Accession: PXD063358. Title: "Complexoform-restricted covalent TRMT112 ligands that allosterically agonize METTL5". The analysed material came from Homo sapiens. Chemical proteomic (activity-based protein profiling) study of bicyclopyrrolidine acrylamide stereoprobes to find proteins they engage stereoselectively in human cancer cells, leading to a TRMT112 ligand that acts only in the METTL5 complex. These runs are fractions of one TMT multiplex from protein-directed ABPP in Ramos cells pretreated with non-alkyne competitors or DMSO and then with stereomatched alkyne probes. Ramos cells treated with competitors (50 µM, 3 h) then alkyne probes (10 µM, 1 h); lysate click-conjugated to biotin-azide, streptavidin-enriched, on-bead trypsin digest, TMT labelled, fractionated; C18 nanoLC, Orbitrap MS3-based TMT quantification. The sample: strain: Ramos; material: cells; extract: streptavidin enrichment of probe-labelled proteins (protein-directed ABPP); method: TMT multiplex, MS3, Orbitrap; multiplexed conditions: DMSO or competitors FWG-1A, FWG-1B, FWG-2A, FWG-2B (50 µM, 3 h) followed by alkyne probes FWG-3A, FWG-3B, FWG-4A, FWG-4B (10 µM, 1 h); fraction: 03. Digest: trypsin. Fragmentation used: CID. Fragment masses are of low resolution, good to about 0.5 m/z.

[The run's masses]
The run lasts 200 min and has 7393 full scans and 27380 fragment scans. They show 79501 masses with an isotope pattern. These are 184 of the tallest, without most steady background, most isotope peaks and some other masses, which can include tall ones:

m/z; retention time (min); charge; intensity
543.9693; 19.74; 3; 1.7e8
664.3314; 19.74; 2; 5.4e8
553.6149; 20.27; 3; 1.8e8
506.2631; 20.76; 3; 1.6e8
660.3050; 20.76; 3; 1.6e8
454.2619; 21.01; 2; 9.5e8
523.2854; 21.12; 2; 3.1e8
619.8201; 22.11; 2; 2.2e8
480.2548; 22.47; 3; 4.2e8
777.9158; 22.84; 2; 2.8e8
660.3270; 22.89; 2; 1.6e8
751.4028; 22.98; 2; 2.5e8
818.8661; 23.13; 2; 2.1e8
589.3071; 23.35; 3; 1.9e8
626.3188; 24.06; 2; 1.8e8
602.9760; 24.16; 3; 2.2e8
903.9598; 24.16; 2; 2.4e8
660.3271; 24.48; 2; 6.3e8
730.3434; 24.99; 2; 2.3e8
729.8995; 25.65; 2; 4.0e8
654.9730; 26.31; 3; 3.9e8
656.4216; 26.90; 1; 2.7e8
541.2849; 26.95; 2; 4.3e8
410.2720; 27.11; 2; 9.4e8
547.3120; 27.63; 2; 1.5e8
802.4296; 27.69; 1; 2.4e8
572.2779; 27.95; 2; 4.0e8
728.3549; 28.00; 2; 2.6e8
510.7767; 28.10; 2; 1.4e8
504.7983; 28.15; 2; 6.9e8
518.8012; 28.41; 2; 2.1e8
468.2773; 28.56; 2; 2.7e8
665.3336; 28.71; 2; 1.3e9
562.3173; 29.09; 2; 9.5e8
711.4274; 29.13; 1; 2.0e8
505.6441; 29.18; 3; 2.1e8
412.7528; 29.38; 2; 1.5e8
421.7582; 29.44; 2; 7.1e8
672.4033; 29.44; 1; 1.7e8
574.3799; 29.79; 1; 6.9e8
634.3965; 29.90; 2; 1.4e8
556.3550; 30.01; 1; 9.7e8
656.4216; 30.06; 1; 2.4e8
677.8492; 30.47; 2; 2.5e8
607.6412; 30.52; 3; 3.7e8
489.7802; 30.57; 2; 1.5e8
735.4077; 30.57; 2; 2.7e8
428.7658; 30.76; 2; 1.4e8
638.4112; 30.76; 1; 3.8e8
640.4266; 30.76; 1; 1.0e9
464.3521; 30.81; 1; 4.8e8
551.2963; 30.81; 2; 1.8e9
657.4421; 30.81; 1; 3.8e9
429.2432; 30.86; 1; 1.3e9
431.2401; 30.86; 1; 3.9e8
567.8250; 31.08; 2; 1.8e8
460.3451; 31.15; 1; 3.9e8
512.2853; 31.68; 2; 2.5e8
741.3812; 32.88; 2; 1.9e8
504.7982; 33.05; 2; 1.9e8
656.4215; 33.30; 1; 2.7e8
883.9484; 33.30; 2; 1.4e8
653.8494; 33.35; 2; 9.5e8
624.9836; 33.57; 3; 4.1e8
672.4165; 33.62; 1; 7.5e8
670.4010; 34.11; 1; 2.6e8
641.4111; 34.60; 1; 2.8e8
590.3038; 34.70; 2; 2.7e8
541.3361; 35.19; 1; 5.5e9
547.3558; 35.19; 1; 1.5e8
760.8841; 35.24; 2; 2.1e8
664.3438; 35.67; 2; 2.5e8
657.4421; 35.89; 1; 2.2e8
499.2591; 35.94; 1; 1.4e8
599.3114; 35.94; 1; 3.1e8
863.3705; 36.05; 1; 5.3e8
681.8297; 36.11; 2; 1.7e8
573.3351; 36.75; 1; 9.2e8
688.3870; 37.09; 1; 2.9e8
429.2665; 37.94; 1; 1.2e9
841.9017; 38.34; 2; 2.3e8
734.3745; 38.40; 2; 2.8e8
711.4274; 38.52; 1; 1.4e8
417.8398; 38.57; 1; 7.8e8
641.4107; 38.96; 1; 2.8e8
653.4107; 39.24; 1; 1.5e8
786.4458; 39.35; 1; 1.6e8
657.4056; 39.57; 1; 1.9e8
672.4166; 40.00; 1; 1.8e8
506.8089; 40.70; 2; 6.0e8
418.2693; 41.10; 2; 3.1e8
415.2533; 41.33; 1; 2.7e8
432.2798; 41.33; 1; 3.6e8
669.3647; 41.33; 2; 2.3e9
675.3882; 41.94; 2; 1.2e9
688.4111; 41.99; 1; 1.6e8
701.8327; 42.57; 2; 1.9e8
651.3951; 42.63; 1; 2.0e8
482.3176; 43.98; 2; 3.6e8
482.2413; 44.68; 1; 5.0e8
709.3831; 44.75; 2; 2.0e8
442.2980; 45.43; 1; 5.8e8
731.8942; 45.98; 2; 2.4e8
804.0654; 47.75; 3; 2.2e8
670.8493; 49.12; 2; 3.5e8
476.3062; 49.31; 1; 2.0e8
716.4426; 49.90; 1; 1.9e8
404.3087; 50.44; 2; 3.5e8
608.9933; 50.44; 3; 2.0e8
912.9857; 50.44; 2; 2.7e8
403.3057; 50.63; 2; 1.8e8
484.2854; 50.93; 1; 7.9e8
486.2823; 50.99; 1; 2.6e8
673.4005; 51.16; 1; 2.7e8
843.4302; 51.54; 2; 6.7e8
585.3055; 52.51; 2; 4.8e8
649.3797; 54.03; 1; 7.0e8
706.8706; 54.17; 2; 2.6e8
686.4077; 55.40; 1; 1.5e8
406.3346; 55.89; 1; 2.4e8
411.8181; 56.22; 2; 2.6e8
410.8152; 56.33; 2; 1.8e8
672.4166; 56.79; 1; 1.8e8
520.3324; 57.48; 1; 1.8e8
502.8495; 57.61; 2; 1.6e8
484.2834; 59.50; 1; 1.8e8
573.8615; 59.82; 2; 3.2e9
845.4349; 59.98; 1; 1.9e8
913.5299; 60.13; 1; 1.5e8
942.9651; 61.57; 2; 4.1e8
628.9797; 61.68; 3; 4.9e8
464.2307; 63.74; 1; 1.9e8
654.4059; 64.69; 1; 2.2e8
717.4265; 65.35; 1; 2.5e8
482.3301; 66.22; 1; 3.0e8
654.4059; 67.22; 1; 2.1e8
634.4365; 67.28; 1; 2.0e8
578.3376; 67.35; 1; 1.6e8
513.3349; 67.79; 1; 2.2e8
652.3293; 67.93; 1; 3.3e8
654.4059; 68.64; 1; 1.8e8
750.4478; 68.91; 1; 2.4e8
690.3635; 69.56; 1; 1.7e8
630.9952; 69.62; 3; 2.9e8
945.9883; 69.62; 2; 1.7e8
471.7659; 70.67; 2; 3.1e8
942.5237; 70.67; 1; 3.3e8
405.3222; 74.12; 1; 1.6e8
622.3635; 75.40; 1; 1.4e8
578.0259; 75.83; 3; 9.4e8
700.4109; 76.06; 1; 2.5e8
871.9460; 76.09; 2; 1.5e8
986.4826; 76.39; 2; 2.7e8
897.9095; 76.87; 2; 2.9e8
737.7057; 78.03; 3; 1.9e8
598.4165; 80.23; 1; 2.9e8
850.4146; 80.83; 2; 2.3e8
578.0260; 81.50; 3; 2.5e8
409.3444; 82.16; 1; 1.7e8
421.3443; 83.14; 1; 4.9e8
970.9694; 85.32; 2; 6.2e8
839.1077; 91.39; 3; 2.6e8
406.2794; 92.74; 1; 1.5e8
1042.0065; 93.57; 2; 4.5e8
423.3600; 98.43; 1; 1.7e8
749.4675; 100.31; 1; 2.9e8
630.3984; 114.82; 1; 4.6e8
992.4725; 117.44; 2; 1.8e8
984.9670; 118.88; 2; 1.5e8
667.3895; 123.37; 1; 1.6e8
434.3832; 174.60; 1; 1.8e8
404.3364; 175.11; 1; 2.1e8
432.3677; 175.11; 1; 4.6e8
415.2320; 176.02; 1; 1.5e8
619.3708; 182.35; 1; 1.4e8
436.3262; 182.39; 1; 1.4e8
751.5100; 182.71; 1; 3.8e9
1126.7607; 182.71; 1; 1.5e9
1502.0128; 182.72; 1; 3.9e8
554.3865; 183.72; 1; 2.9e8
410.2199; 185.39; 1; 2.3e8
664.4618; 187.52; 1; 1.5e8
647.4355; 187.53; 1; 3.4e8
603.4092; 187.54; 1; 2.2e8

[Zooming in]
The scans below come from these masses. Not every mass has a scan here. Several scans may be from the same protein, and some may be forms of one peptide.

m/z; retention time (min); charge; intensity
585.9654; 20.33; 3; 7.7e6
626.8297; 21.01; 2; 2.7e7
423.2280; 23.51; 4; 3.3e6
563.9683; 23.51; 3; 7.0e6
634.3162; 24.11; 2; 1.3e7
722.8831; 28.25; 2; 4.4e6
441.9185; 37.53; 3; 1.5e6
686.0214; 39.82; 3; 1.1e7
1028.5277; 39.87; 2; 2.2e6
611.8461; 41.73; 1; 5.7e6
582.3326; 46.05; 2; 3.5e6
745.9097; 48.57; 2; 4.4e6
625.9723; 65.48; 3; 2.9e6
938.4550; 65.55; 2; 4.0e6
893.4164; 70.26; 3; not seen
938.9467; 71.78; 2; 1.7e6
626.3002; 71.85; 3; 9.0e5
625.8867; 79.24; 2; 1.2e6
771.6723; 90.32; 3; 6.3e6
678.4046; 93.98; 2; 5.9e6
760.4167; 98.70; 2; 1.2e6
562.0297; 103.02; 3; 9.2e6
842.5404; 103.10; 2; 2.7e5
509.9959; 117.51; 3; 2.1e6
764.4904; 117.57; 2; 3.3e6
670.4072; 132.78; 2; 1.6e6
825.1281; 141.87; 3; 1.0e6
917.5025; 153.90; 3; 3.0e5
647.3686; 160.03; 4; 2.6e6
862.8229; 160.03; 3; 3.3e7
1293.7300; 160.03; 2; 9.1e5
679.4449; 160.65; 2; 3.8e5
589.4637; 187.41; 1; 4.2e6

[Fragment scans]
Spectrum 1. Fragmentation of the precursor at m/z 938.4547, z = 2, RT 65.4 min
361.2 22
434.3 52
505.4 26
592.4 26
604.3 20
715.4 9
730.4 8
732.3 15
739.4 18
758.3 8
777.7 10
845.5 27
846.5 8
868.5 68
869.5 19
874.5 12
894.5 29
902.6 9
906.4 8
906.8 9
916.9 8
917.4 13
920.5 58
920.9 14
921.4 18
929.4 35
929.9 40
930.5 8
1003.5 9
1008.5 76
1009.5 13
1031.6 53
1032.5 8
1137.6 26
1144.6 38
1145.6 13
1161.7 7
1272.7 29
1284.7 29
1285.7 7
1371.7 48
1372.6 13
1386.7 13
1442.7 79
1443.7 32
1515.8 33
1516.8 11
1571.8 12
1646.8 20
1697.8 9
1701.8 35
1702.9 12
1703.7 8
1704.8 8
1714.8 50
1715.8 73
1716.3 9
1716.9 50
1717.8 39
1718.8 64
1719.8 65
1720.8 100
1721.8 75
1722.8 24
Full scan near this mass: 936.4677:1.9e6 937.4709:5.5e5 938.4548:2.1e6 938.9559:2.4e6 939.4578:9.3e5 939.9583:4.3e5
Fragment ions: 361.2 -> y3, 434.3 -> b1, 505.4 -> b2, 592.4 -> b3, 604.3 -> y5, 715.4 -> y6-NH3, 732.3 -> y6, 739.4 -> b4, 845.5 -> y7, 846.5 -> y7 isotope, 868.5 -> b5, 869.5 -> b5 isotope, 929.9 -> parent-H2O²⁺, 1003.5 -> a6, 1008.5 -> y8, 1009.5 -> y8 isotope, 1031.6 -> b6, 1032.5 -> b6 isotope, 1137.6 -> y9, 1144.6 -> b7, 1145.6 -> b7 isotope, 1272.7 -> b8, 1284.7 -> y10, 1285.7 -> y10 isotope, 1371.7 -> y11, 1372.6 -> y11 isotope, 1386.7 -> b9, 1442.7 -> y12, 1443.7 -> y12 isotope, 1515.8 -> b10, 1516.8 -> b10 isotope, 1701.8 -> b12, 1702.9 -> b12 isotope
Shortlist:
1. [TMTpro]-EASFEYLQNEGER | confident, 99%
From: Acetyl-CoA carboxylase 1 (ACACA, Q13085) (or a close relative)

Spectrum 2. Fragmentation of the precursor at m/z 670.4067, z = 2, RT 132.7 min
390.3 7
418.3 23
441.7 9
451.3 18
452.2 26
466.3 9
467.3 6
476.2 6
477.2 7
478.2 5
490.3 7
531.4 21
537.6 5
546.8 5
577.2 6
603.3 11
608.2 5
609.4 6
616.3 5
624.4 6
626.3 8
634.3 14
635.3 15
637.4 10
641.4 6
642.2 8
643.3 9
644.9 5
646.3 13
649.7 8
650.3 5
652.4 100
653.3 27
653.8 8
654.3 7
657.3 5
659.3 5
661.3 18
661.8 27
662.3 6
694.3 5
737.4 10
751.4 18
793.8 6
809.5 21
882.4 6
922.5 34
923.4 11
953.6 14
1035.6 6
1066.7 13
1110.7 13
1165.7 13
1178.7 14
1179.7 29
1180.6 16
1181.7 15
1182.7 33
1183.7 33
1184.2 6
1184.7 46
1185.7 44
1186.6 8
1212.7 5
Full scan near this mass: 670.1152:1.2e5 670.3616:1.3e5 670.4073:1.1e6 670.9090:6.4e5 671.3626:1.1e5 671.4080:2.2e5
Fragment ions: 390.3 -> a1, 418.3 -> b1, 531.4 -> b2, 646.3 -> y6, 661.3 -> parent-H2O²⁺, 694.3 -> b3, 751.4 -> b4, 809.5 -> y7, 882.4 -> b5, 922.5 -> y8, 923.4 -> y8 isotope, 953.6 -> b6, 1066.7 -> b7, 1165.7 -> b8
Shortlist:
1. [TMTpro]-LLYGMALVR | confident, 99%
From: Ribosomal biogenesis protein LAS1L (LAS1L, Q9Y4W2)

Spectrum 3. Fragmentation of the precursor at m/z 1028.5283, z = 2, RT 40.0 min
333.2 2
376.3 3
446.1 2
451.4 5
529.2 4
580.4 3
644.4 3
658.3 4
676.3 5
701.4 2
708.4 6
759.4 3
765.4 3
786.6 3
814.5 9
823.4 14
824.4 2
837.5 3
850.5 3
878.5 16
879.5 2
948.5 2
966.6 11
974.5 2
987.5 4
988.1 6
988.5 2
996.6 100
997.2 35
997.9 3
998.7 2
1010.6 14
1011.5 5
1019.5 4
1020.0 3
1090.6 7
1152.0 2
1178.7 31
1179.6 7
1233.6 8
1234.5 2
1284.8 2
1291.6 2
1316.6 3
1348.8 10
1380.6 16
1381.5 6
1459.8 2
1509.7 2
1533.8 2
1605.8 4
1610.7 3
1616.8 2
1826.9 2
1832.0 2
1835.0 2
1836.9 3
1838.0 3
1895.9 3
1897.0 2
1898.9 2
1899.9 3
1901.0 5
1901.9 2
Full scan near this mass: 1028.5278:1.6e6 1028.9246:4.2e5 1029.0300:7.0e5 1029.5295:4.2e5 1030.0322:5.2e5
Fragment ions: 376.3 -> b1, 451.4 -> y1, 765.4 -> b5, 837.5 -> y4, 850.5 -> a6, 878.5 -> b6, 879.5 -> b6 isotope, 948.5 -> y5-H2O, 966.6 -> y5, 1019.5 -> parent-H2O²⁺, 1090.6 -> b8, 1178.7 -> y7, 1179.6 -> y7 isotope, 1348.8 -> y9, 1533.8 -> y11, 1605.8 -> b12
Shortlist:
1. [TMTpro]-AM[Oxidation]GQGLPDEEQEK[TMTpro] | confident, 99%
From: Ribosomal biogenesis protein LAS1L (LAS1L, Q9Y4W2)

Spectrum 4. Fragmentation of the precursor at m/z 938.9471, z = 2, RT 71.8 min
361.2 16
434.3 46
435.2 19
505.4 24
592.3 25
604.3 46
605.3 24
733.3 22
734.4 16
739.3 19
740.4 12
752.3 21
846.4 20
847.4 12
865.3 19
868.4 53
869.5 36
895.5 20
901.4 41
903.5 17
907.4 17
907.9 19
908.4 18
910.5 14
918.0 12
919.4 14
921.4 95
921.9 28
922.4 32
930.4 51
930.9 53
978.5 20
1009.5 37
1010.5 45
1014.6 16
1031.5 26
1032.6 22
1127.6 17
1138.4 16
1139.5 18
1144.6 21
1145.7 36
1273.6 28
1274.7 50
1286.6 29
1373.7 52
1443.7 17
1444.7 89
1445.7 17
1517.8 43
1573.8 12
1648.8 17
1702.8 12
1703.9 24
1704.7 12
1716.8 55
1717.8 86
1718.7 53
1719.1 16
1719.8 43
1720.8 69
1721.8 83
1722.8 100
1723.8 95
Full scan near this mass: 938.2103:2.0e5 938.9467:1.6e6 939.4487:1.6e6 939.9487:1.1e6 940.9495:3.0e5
Compared with scan 1, this peptide measures about 0.98 Da heavier. Recurring here: that scan's b2, b3, b4, b5, b6, b7, y3 and y5.
Fragment ions: 361.2 -> y3, 434.3 -> b1, 505.4 -> b2, 592.3 -> b3, 604.3 -> y5, 605.3 -> y5 isotope, 733.3 -> y6, 739.3 -> b4, 740.4 -> b4 isotope, 846.4 -> y7, 847.4 -> y7 isotope, 868.4 -> b5, 869.5 -> b5 isotope, 930.9 -> parent-NH3²⁺, 1009.5 -> y8, 1031.5 -> b6, 1032.6 -> b6 isotope, 1138.4 -> y9, 1144.6 -> b7, 1273.6 -> b8, 1443.7 -> y12, 1573.8 -> b11, 1702.8 -> b12
Shortlist:
1. [TMTpro]-EASFEYLQ[Deamidated]NEGER | probable, 95%
From: Acetyl-CoA carboxylase 1 (ACACA, Q13085) (or a close relative)

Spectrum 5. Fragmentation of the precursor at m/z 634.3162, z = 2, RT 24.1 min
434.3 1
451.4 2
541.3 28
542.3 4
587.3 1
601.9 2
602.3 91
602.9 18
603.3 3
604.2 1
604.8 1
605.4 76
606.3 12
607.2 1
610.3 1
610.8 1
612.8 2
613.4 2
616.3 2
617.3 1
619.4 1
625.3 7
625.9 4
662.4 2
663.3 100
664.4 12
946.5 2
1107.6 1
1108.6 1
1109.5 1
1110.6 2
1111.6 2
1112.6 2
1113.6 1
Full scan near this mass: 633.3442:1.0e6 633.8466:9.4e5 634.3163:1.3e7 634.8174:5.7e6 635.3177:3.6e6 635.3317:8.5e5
Fragment ions: 605.4 -> y5, 606.3 -> y5 isotope, 625.3 -> parent-H2O²⁺, 663.3 -> b3, 664.4 -> b3 isotope
Shortlist:
1. [TMTpro]-ENDPSVM[Oxidation]R | probable, 90%
From: Acetyl-CoA carboxylase 1 (ACACA, Q13085)

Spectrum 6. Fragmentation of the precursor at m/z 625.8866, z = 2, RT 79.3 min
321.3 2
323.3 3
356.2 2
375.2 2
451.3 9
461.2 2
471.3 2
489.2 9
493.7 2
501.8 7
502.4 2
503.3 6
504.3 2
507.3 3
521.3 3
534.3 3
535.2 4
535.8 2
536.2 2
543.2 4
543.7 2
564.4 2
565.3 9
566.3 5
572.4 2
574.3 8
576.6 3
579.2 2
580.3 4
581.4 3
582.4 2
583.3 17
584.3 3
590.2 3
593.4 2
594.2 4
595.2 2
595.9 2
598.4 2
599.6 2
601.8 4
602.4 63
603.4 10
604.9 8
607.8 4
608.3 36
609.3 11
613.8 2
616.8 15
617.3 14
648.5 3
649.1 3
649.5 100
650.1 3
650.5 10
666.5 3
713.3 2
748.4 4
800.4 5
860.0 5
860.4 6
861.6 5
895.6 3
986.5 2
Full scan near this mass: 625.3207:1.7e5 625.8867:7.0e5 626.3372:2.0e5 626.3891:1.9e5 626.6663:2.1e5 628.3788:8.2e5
Fragment ions: 356.2 -> b3, 451.3 -> y1, 503.3 -> b4, 504.3 -> b4 isotope, 574.3 -> a5, 602.4 -> b5, 603.4 -> b5 isotope, 616.8 -> parent-H2O²⁺, 649.5 -> y3, 748.4 -> y4, 800.4 -> b7, 895.6 -> y5
Shortlist:
1. IIEFVPTK[TMTpro] | probable, 90%
From: Acetyl-CoA carboxylase 1 (ACACA, Q13085)

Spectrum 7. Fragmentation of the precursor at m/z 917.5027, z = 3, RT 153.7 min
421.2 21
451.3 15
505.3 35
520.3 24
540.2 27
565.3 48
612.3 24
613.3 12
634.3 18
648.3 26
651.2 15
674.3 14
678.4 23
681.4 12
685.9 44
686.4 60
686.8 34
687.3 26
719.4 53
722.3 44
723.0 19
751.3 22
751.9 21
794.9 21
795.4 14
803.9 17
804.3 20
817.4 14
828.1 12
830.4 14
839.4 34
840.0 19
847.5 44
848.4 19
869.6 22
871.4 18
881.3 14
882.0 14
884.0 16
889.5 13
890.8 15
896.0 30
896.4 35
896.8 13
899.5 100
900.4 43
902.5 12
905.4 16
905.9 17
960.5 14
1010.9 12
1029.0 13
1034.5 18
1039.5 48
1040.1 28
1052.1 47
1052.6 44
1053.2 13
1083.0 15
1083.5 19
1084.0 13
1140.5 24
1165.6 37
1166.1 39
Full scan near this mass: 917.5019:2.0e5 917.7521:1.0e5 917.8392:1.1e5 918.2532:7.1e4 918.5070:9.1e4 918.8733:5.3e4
Fragment ions: 421.2 -> y3, 520.3 -> y4, 648.3 -> y5, 719.4 -> y6, 722.3 -> b10²⁺, 803.9 -> b11²⁺, 830.4 -> y7-NH3 or b12-H2O²⁺, 839.4 -> b12²⁺, 847.5 -> y7, 848.4 -> y7 isotope, 896.4 -> b13²⁺, 902.5 -> b5-H2O, 960.5 -> y8, 1034.5 -> b6, 1052.1 -> b16²⁺, 1166.1 -> b18²⁺
Shortlist:
1. [TMTpro]-NM[Oxidation]LLQNPQLAYALLQAQVVM[Oxidation]R | probable, 90%
From: Cleavage stimulation factor subunit 2 tau variant (CSTF2T, Q9H0L4) (or a close relative)

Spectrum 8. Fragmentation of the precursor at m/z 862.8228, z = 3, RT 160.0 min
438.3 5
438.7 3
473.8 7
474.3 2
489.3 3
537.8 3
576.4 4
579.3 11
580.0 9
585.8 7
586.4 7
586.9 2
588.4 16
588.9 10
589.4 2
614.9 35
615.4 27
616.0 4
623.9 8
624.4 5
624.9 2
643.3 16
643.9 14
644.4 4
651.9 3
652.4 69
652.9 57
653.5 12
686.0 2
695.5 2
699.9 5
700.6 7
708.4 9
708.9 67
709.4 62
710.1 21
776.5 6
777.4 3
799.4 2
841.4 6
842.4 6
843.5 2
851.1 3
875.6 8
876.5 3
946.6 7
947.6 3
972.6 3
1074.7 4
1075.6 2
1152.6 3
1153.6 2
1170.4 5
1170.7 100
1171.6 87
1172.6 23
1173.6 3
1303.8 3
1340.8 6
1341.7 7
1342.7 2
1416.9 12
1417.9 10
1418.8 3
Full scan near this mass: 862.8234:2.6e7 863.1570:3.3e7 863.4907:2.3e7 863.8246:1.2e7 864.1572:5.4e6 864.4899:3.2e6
Fragment ions: 585.8 -> y11²⁺, 588.4 -> b9²⁺, 643.3 -> b11-H2O²⁺, 652.4 -> b11²⁺, 708.9 -> b12²⁺, 776.5 -> b5, 777.4 -> b5 isotope, 841.4 -> y8-H2O, 842.4 -> y8-NH3, 843.5 -> y8-NH3 isotope, 875.6 -> b6, 876.5 -> b6 isotope, 946.6 -> b7, 947.6 -> b7 isotope, 972.6 -> y9, 1074.7 -> b8, 1075.6 -> b8 isotope, 1170.7 -> y11, 1171.6 -> y11 isotope, 1303.8 -> b11, 1340.8 -> y13, 1416.9 -> b12, 1417.9 -> b12 isotope
Shortlist:
1. [TMTpro]-IASSIVAQTAGIPTLPWSGSGLR | probable, 90%
From: Acetyl-CoA carboxylase 1 (ACACA, Q13085)

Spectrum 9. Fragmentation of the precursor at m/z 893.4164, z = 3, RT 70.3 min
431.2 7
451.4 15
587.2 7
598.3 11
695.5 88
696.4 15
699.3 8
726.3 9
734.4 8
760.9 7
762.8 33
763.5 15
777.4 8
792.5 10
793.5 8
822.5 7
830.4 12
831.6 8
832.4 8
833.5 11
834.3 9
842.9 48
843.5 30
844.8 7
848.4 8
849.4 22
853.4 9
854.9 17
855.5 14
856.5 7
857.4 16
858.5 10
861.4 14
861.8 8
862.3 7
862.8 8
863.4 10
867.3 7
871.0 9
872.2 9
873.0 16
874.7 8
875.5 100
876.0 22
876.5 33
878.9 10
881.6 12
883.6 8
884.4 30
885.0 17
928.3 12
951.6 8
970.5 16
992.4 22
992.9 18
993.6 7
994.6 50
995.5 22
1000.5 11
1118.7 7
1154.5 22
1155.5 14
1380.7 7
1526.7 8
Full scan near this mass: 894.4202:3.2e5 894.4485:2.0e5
Fragment ions: 451.4 -> y1, 598.3 -> y2, 695.5 -> y3, 696.4 -> y3 isotope, 726.3 -> b13²⁺, 762.8 -> y10²⁺, 842.9 -> y11²⁺, 854.9 -> b15²⁺, 855.5 -> y4, 856.5 -> y4 isotope, 883.6 -> y12-H2O²⁺, 928.3 -> y13²⁺, 970.5 -> y5, 992.4 -> b17²⁺, 994.6 -> b9, 995.5 -> b9 isotope, 1154.5 -> b10, 1155.5 -> b10 isotope, 1380.7 -> b12
Shortlist:
1. TEVDEHLAVC[Carbamidomethyl]PEAEQDC[Carbamidomethyl]PFK[TMTpro] | confident, 99%
From: TNF receptor-associated factor 5 (TRAF5, O00463)

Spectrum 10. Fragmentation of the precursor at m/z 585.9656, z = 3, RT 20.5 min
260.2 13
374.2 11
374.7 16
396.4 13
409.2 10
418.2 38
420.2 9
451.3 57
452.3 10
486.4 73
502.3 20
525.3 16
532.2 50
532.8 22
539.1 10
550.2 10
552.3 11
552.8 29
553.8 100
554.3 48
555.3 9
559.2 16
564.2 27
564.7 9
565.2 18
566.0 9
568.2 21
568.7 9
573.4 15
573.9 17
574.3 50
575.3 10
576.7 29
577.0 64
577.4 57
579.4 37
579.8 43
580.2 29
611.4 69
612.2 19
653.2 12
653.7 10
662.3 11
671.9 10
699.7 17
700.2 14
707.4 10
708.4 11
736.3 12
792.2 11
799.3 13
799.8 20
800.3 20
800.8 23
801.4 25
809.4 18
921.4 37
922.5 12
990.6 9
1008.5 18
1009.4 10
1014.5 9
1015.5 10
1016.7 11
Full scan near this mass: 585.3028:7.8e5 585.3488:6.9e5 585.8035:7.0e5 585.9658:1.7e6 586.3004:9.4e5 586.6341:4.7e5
Fragment ions: 418.2 -> y4²⁺, 451.3 -> y1, 452.3 -> y1 isotope, 525.3 -> y6²⁺, 550.2 -> a3, 573.4 -> b8²⁺, 611.4 -> y2, 612.2 -> y2 isotope, 653.2 -> b9²⁺, 707.4 -> b4, 921.4 -> b6, 922.5 -> b6 isotope, 1008.5 -> b7, 1009.4 -> b7 isotope
Shortlist:
1. [TMTpro]-GSEEVDSHC[Carbamidomethyl]K[TMTpro] | likely, 65%
From: Ribosomal biogenesis protein LAS1L (LAS1L, Q9Y4W2), if the peptide is right

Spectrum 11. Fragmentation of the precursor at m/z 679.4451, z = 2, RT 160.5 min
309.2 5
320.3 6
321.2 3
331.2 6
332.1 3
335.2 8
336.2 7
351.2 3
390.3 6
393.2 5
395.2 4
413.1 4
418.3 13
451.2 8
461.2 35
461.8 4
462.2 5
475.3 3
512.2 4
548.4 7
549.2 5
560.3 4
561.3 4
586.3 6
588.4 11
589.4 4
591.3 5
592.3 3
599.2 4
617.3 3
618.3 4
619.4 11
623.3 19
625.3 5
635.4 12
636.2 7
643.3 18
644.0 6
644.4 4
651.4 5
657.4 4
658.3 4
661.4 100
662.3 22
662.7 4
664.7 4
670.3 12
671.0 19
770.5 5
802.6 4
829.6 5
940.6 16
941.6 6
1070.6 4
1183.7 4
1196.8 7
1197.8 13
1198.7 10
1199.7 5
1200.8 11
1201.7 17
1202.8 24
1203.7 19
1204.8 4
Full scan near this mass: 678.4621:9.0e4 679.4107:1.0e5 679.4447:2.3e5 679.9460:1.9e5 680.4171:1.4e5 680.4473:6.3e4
Fragment ions: 390.3 -> a1, 418.3 -> b1, 475.3 -> b2, 560.3 -> a3, 588.4 -> b3, 589.4 -> b3 isotope, 657.4 -> y5, 670.3 -> parent-H2O²⁺, 770.5 -> y6, 829.6 -> b5, 940.6 -> y8, 941.6 -> y8 isotope, 1070.6 -> b7, 1183.7 -> b8
Shortlist:
1. [TMTpro]-IGILQQLLR | probable, 90%
From: Tastin (TROAP, Q12815)

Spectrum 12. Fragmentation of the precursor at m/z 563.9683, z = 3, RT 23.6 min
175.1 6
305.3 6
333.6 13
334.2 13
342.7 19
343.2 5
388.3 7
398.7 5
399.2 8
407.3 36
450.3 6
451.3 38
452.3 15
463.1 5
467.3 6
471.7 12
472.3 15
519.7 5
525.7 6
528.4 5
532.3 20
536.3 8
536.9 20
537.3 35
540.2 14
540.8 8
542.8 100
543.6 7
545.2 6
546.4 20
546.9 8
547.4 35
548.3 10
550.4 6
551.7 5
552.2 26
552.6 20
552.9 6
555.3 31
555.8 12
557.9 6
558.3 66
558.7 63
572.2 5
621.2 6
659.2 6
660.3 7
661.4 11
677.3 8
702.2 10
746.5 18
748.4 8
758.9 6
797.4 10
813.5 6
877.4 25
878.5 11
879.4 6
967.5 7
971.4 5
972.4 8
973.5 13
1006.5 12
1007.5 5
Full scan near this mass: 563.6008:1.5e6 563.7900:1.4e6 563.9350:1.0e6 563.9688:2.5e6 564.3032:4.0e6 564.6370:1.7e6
Fragment ions: 175.1 -> y1, 342.7 -> b3²⁺, 407.3 -> b4²⁺ or b7³⁺, 471.7 -> b5²⁺, 472.3 -> y4, 536.3 -> b6²⁺, 547.4 -> b2, 548.3 -> b2 isotope, 558.3 -> parent-H2O³⁺, 572.2 -> y9²⁺, 702.2 -> b9²⁺, 748.4 -> y6, 813.5 -> b4, 877.4 -> y7, 878.5 -> y7 isotope, 1006.5 -> y8, 1007.5 -> y8 isotope
Shortlist:
1. K[TMTpro]NHEEEM[Oxidation]LALR | probable, 85%
2. [TMTpro]-KNHEEEM[Oxidation]LALR | unlikely, 5%
From: Keratin, type I cytoskeletal 16 (KRT16, P08779) (or a close relative), a common contaminant

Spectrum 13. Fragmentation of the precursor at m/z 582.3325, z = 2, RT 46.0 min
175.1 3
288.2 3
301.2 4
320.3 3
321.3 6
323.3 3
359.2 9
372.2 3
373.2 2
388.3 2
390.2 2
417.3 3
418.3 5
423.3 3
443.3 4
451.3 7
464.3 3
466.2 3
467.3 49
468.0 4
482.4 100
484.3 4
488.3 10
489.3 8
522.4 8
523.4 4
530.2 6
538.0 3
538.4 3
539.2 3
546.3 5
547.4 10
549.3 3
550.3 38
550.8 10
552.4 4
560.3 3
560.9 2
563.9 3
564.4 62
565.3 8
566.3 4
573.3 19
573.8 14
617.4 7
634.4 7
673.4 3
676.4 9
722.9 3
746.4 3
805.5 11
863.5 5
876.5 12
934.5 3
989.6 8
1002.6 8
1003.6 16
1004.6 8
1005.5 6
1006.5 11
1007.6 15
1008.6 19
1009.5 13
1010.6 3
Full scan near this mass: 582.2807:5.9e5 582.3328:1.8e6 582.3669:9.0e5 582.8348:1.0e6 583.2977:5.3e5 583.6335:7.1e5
Fragment ions: 175.1 -> y1, 288.2 -> y2, 359.2 -> y3, 390.2 -> a1, 418.3 -> b1, 488.3 -> y4, 547.4 -> b2, 573.3 -> parent-H2O²⁺, 617.4 -> y5, 676.4 -> b3, 746.4 -> y6, 805.5 -> b4, 876.5 -> b5, 989.6 -> b6
Shortlist:
1. [TMTpro]-LEEEALR | confident, 99%
From: Coiled-coil domain-containing protein 12 (CCDC12, Q8WUD4)

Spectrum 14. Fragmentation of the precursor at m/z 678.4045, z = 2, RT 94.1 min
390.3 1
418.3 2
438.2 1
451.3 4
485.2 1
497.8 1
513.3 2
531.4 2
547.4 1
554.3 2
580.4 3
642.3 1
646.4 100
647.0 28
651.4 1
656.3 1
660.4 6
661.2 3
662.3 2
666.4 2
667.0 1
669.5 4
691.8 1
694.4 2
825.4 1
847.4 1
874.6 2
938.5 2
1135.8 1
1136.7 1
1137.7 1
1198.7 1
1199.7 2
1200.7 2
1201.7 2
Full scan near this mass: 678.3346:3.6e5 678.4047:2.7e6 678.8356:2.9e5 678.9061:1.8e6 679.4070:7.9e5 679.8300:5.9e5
Against scan 2, the neutral mass is about 16.00 Da heavier. Shared peaks include scan 2's b1 and b3. Moved by the same mass: scan 2's y8 to 938.5.
Fragment ions: 418.3 -> b1, 666.4 -> a3, 669.5 -> parent-H2O²⁺, 694.4 -> b3, 938.5 -> y8
Shortlist:
1. [TMTpro]-LLYGM[Oxidation]ALVR | probable, 90%
From: Ribosomal biogenesis protein LAS1L (LAS1L, Q9Y4W2)

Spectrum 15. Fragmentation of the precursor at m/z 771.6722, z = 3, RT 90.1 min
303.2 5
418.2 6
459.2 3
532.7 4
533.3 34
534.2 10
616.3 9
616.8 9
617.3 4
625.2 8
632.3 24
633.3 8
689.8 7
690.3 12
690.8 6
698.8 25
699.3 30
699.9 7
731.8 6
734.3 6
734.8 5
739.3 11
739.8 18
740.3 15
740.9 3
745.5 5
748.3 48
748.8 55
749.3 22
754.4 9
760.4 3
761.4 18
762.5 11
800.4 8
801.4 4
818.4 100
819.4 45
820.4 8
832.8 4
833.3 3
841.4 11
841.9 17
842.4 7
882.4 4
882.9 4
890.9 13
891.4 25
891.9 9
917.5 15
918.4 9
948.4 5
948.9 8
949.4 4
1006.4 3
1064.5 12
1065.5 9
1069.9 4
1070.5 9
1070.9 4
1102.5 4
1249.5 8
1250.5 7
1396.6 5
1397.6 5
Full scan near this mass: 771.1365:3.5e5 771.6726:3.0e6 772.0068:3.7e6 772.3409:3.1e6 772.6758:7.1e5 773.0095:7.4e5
Fragment ions: none
Shortlist: not identified

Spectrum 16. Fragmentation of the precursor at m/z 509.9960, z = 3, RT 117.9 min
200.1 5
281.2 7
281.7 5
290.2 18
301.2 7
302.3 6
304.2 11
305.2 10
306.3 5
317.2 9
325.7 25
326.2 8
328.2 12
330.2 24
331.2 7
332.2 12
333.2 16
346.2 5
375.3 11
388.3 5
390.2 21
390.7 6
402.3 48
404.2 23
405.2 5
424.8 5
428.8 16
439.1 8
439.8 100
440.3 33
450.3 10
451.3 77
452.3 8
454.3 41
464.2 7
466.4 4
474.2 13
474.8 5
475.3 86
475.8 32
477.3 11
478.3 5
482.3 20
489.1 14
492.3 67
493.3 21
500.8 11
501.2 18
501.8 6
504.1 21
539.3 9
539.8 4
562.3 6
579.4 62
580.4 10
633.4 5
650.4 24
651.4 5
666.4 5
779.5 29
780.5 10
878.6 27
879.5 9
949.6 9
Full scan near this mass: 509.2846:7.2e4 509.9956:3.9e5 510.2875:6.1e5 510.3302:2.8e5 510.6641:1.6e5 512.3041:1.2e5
Fragment ions: 290.2 -> y2²⁺, 325.7 -> y3²⁺, 375.3 -> y4²⁺, 439.8 -> b5²⁺, 451.3 -> y1, 452.3 -> y1 isotope, 466.4 -> b6-H2O²⁺, 475.3 -> b6²⁺, 504.1 -> parent-H2O³⁺, 539.3 -> b7²⁺, 562.3 -> y2-NH3, 579.4 -> y2, 580.4 -> y2 isotope, 633.4 -> y3-NH3, 650.4 -> y3, 651.4 -> y3 isotope, 666.4 -> b3, 779.5 -> b4, 780.5 -> b4 isotope, 878.6 -> b5, 879.5 -> b5 isotope, 949.6 -> b6
Shortlist:
1. [TMTpro]-LTFLVAQK[TMTpro] | confident, 99%
From: Acetyl-CoA carboxylase 1 (ACACA, Q13085)

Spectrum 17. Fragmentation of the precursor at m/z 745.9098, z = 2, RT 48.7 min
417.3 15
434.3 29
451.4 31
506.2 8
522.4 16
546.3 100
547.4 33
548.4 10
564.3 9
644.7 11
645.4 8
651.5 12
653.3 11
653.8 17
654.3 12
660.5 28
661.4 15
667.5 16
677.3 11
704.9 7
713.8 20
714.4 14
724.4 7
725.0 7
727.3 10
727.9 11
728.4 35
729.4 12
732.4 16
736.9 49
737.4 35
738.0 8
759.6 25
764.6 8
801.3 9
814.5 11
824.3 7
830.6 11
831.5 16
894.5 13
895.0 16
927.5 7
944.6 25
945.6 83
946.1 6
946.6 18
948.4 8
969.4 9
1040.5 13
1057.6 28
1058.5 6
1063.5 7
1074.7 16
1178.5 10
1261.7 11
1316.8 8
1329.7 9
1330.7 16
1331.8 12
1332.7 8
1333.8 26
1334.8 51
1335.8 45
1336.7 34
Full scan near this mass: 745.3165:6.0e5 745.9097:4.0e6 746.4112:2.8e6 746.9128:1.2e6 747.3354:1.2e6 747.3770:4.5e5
Fragment ions: 417.3 -> y3, 434.3 -> b1, 546.3 -> y4, 660.5 -> b3, 661.4 -> y5, 714.4 -> y6-H2O, 732.4 -> y6, 736.9 -> parent-H2O²⁺, 759.6 -> b4, 830.6 -> b5, 831.5 -> y7, 944.6 -> y8, 945.6 -> b6, 1057.6 -> y9, 1058.5 -> y9 isotope, 1074.7 -> b7, 1316.8 -> b9
Shortlist:
1. [TMTpro]-EILVADEQNR | confident, 99%
From: E3 ubiquitin-protein ligase TRIM56 (TRIM56, Q9BRZ2)

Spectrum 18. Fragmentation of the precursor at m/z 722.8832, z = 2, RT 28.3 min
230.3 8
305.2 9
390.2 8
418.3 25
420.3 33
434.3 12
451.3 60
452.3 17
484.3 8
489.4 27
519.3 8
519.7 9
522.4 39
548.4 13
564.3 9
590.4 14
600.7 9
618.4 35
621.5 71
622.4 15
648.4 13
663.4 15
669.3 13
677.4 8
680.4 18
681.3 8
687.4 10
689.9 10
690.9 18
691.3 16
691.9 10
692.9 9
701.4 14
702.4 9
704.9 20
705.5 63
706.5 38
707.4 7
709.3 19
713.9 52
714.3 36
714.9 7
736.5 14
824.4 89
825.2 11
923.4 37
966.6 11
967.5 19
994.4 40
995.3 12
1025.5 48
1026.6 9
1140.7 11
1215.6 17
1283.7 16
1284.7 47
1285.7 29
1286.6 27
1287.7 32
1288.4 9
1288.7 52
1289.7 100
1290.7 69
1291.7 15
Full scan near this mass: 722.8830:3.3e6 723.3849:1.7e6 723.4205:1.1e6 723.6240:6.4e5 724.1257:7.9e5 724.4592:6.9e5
Fragment ions: 420.3 -> b1, 434.3 -> y1-NH3, 451.3 -> y1, 452.3 -> y1 isotope, 522.4 -> y2, 621.5 -> y3, 622.4 -> y3 isotope, 691.3 -> b3-H2O, 709.3 -> b3, 713.9 -> parent-H2O²⁺, 736.5 -> y4, 824.4 -> b4, 825.2 -> b4 isotope, 923.4 -> b5, 994.4 -> b6, 995.3 -> b6 isotope, 1025.5 -> y6, 1026.6 -> y6 isotope
Shortlist:
1. [TMTpro]-DC[Carbamidomethyl]EDVAK[TMTpro] | confident, 99%
From: Armadillo repeat-containing protein 6 (ARMC6, Q6NXE6)

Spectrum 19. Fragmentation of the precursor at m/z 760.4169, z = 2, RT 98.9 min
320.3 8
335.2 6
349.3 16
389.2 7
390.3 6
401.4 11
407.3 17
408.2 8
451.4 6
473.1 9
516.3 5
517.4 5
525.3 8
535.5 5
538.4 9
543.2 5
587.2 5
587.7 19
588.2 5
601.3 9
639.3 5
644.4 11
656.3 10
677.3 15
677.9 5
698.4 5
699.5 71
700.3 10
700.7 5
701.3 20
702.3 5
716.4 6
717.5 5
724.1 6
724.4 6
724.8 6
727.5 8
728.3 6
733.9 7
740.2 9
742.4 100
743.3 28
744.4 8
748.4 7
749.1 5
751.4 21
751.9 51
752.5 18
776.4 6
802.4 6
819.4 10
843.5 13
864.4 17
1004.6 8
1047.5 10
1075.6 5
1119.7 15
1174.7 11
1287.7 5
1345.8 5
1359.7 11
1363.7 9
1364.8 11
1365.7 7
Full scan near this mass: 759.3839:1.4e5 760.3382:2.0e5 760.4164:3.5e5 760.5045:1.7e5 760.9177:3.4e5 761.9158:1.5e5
Fragment ions: 401.4 -> y3, 516.3 -> y4, 677.3 -> b3, 727.5 -> y6-NH3, 748.4 -> a4, 751.9 -> parent-H2O²⁺, 776.4 -> b4, 843.5 -> y7, 1004.6 -> b6, 1119.7 -> b7, 1345.8 -> b9
Shortlist:
1. [TMTpro]-QEDVVEDLLR | possible, 60%
From: Nuclear factor NF-kappa-B p105 subunit (NFKB1, P19838), if the peptide is right

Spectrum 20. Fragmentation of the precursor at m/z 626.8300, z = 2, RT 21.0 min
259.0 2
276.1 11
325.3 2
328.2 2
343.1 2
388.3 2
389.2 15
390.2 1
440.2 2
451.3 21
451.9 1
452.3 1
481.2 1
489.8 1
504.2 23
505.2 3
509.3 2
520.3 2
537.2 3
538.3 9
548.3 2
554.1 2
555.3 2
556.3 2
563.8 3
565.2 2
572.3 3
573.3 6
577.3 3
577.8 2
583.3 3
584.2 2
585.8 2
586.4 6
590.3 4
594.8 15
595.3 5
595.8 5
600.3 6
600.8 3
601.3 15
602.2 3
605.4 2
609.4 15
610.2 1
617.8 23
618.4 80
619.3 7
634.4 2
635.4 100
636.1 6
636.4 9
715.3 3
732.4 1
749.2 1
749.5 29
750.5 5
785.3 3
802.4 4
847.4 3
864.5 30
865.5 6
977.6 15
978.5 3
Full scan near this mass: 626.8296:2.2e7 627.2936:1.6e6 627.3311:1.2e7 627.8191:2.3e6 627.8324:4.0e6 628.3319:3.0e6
Fragment ions: 259.0 -> b2-NH3, 276.1 -> b2, 389.2 -> b3, 390.2 -> b3 isotope, 451.3 -> y1, 504.2 -> b4, 505.2 -> b4 isotope, 520.3 -> y2-H2O, 538.3 -> y2, 590.3 -> a5, 600.3 -> b5-H2O, 601.3 -> b5-NH3, 602.2 -> b5-NH3 isotope, 617.8 -> parent-H2O²⁺, 635.4 -> y3, 715.3 -> b6, 749.5 -> y4, 750.5 -> y4 isotope, 785.3 -> b7-NH3, 802.4 -> b7, 847.4 -> y5-NH3, 864.5 -> y5, 865.5 -> y5 isotope, 977.6 -> y6, 978.5 -> y6 isotope
Shortlist:
1. M[Oxidation]QLDNPSK[TMTpro] | confident, 99%
From: Acetyl-CoA carboxylase 1 (ACACA, Q13085)

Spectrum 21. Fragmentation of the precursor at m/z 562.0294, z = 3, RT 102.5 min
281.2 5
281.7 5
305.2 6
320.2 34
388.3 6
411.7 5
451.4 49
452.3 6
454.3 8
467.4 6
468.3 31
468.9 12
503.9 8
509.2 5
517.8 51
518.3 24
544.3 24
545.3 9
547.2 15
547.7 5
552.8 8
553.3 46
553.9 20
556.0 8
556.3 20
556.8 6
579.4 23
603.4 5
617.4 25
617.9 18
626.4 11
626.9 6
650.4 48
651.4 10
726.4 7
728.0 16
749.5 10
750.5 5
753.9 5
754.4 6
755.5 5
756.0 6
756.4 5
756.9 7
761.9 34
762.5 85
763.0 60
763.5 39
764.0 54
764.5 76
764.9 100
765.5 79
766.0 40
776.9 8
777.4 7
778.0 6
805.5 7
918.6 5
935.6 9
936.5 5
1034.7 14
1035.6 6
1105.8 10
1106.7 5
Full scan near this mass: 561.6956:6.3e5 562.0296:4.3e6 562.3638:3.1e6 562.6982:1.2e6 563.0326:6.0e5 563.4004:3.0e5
Against scan 16, this peptide measures about 156.10 Da heavier. Shared peaks include that scan's y1, y2 and y3. Shifted by that mass, divided by the ion's charge: that scan's b4 to 935.6 (b5 here), b5 to 1034.7 (b6 here), b5²⁺ to 517.8 (b6²⁺ here), b6 to 1105.8 (b7 here), b6²⁺ to 553.3 (b7²⁺ here).
Fragment ions: 411.7 -> b4²⁺, 451.4 -> y1, 452.3 -> y1 isotope, 468.3 -> b5²⁺, 517.8 -> b6²⁺, 544.3 -> b7-H2O²⁺, 553.3 -> b7²⁺, 579.4 -> y2, 617.4 -> b8²⁺, 650.4 -> y3, 651.4 -> y3 isotope, 749.5 -> y4, 750.5 -> y4 isotope, 805.5 -> b4-NH3, 935.6 -> b5, 936.5 -> b5 isotope, 1034.7 -> b6, 1035.6 -> b6 isotope, 1105.8 -> b7, 1106.7 -> b7 isotope
Shortlist:
1. [TMTpro]-RLTFLVAQK[TMTpro] | confident, 98%
From: Acetyl-CoA carboxylase 1 (ACACA, Q13085)

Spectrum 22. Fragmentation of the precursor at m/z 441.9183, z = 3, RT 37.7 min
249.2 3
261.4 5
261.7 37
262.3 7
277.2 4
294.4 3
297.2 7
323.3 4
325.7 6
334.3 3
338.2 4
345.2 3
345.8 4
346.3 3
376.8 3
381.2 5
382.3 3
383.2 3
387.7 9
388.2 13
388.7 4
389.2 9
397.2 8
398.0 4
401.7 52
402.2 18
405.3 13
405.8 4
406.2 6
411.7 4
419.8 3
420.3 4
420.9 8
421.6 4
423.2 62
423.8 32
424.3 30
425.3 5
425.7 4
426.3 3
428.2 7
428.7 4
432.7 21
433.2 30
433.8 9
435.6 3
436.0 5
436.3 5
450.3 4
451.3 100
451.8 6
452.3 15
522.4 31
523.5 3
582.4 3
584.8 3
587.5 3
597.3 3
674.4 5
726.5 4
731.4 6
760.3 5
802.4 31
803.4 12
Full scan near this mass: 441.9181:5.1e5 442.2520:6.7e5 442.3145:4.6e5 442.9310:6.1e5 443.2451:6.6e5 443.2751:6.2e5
Fragment ions: 261.7 -> y2²⁺, 401.7 -> b7²⁺, 433.2 -> y1-H2O, 451.3 -> y1, 522.4 -> y2, 523.5 -> y2 isotope, 674.4 -> b5, 731.4 -> b6, 802.4 -> b7, 803.4 -> b7 isotope
Shortlist:
1. M[Oxidation]HLYLGAAK[TMTpro] | confident, 98%
From: Acetyl-CoA carboxylase 1 (ACACA, Q13085) (or a close relative)

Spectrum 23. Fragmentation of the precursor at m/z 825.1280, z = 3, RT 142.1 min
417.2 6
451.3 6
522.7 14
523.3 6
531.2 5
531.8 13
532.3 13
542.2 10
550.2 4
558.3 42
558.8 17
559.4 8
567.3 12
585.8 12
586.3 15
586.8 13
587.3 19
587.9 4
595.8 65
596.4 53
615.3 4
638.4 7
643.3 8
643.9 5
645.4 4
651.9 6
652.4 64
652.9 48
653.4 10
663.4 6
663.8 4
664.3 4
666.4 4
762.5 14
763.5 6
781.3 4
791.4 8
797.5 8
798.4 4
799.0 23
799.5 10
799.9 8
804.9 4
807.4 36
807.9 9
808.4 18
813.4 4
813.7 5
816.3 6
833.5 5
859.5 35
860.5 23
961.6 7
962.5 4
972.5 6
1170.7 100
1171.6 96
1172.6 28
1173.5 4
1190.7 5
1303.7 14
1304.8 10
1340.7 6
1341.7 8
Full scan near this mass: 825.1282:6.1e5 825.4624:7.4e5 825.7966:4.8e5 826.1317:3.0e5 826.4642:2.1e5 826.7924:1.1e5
Relative to scan 8, the neutral mass is about 113.08 Da lighter. The peaks in common include that scan's y9, y11, y11²⁺ and y13. Moved by the same mass, divided by the ion's charge: that scan's b5 to 663.4 (b4 here), b7 to 833.5 (b6 here), b8 to 961.6 (b7 here), b9²⁺ to 531.8 (b8²⁺ here), b11 to 1190.7 (b10 here).
Fragment ions: 531.8 -> b8²⁺, 532.3 -> b3-H2O, 550.2 -> b3, 586.3 -> y11²⁺, 595.8 -> b10²⁺, 643.3 -> b11-H2O²⁺, 645.4 -> b4-H2O, 652.4 -> b11²⁺, 663.4 -> b4, 762.5 -> b5 or y7, 799.0 -> b14-H2O²⁺, 807.9 -> b14²⁺, 833.5 -> b6, 859.5 -> y8, 860.5 -> y8 isotope, 961.6 -> b7, 972.5 -> y9, 1170.7 -> y11, 1190.7 -> b10, 1303.7 -> b11, 1304.8 -> b11 isotope, 1340.7 -> y13
Shortlist:
1. [TMTpro]-ASSIVAQTAGIPTLPWSGSGLR | probable, 90%
From: Acetyl-CoA carboxylase 1 (ACACA, Q13085)

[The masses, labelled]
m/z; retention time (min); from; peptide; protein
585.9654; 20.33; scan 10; [TMTpro]-GSEEVDSHC[Carbamidomethyl]K[TMTpro] (uncertain); LAS1L, if the peptide is right
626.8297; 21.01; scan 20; M[Oxidation]QLDNPSK[TMTpro]; ACACA
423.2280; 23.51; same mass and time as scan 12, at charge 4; K[TMTpro]NHEEEM[Oxidation]LALR (site uncertain); KRT16 (or a close relative), a contaminant
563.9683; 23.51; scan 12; K[TMTpro]NHEEEM[Oxidation]LALR (site uncertain); KRT16 (or a close relative), a contaminant
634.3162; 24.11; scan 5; [TMTpro]-ENDPSVM[Oxidation]R; ACACA
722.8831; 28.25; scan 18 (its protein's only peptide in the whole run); [TMTpro]-DC[Carbamidomethyl]EDVAK[TMTpro]; ARMC6 (rests on one peptide)
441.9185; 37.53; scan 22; M[Oxidation]HLYLGAAK[TMTpro]; ACACA (or a close relative)
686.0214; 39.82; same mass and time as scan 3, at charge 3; [TMTpro]-AM[Oxidation]GQGLPDEEQEK[TMTpro]; LAS1L
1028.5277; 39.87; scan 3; [TMTpro]-AM[Oxidation]GQGLPDEEQEK[TMTpro]; LAS1L
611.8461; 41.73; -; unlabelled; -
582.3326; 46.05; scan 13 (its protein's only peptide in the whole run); [TMTpro]-LEEEALR; CCDC12 (rests on one peptide)
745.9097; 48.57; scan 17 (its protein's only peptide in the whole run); [TMTpro]-EILVADEQNR; TRIM56 (rests on one peptide)
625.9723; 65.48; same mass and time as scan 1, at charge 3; [TMTpro]-EASFEYLQNEGER; ACACA (or a close relative)
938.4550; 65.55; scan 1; [TMTpro]-EASFEYLQNEGER; ACACA (or a close relative)
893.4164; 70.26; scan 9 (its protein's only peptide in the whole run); TEVDEHLAVC[Carbamidomethyl]PEAEQDC[Carbamidomethyl]PFK[TMTpro]; TRAF5 (rests on one peptide)
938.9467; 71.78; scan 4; [TMTpro]-EASFEYLQ[Deamidated]NEGER; ACACA (or a close relative)
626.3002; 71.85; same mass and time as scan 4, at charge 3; [TMTpro]-EASFEYLQ[Deamidated]NEGER; ACACA (or a close relative)
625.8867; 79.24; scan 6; IIEFVPTK[TMTpro]; ACACA
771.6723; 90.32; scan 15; unlabelled; -
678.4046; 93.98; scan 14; [TMTpro]-LLYGM[Oxidation]ALVR; LAS1L
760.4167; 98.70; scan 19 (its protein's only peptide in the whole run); [TMTpro]-QEDVVEDLLR (uncertain); NFKB1, if the peptide is right (rests on one peptide)
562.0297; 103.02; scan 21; [TMTpro]-RLTFLVAQK[TMTpro]; ACACA
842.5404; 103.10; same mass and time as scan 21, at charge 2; [TMTpro]-RLTFLVAQK[TMTpro]; ACACA
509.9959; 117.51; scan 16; [TMTpro]-LTFLVAQK[TMTpro]; ACACA
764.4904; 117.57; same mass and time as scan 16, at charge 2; [TMTpro]-LTFLVAQK[TMTpro]; ACACA
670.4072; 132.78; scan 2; [TMTpro]-LLYGMALVR; LAS1L
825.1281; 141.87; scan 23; [TMTpro]-ASSIVAQTAGIPTLPWSGSGLR; ACACA
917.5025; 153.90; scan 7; [TMTpro]-NM[Oxidation]LLQNPQLAYALLQAQVVM[Oxidation]R; CSTF2T (or a close relative)
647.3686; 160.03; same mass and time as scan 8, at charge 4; [TMTpro]-IASSIVAQTAGIPTLPWSGSGLR; ACACA
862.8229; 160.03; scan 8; [TMTpro]-IASSIVAQTAGIPTLPWSGSGLR; ACACA
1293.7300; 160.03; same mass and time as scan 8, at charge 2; [TMTpro]-IASSIVAQTAGIPTLPWSGSGLR; ACACA
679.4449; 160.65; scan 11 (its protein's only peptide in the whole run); [TMTpro]-IGILQQLLR; TROAP (rests on one peptide)
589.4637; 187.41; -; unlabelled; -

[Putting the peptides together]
- Scans 1, 4, 5, 6, 8, 16, 20, 21, 22 and 23: 9 peptides of Acetyl-CoA carboxylase 1 (ACACA, Q13085). These scans cover residues 244-266, 748-755, 818-825, 1326-1334, 1401-1409, 1436-1448 and 1922-1929 of its 2346 residues. 2 of the peptides could also come from a close relative.
- Scans 2, 3 and 14: 2 peptides of Ribosomal biogenesis protein LAS1L (LAS1L, Q9Y4W2). These scans cover residues 113-121 and 487-499 of its 734 residues. Scan 10 may belong here too.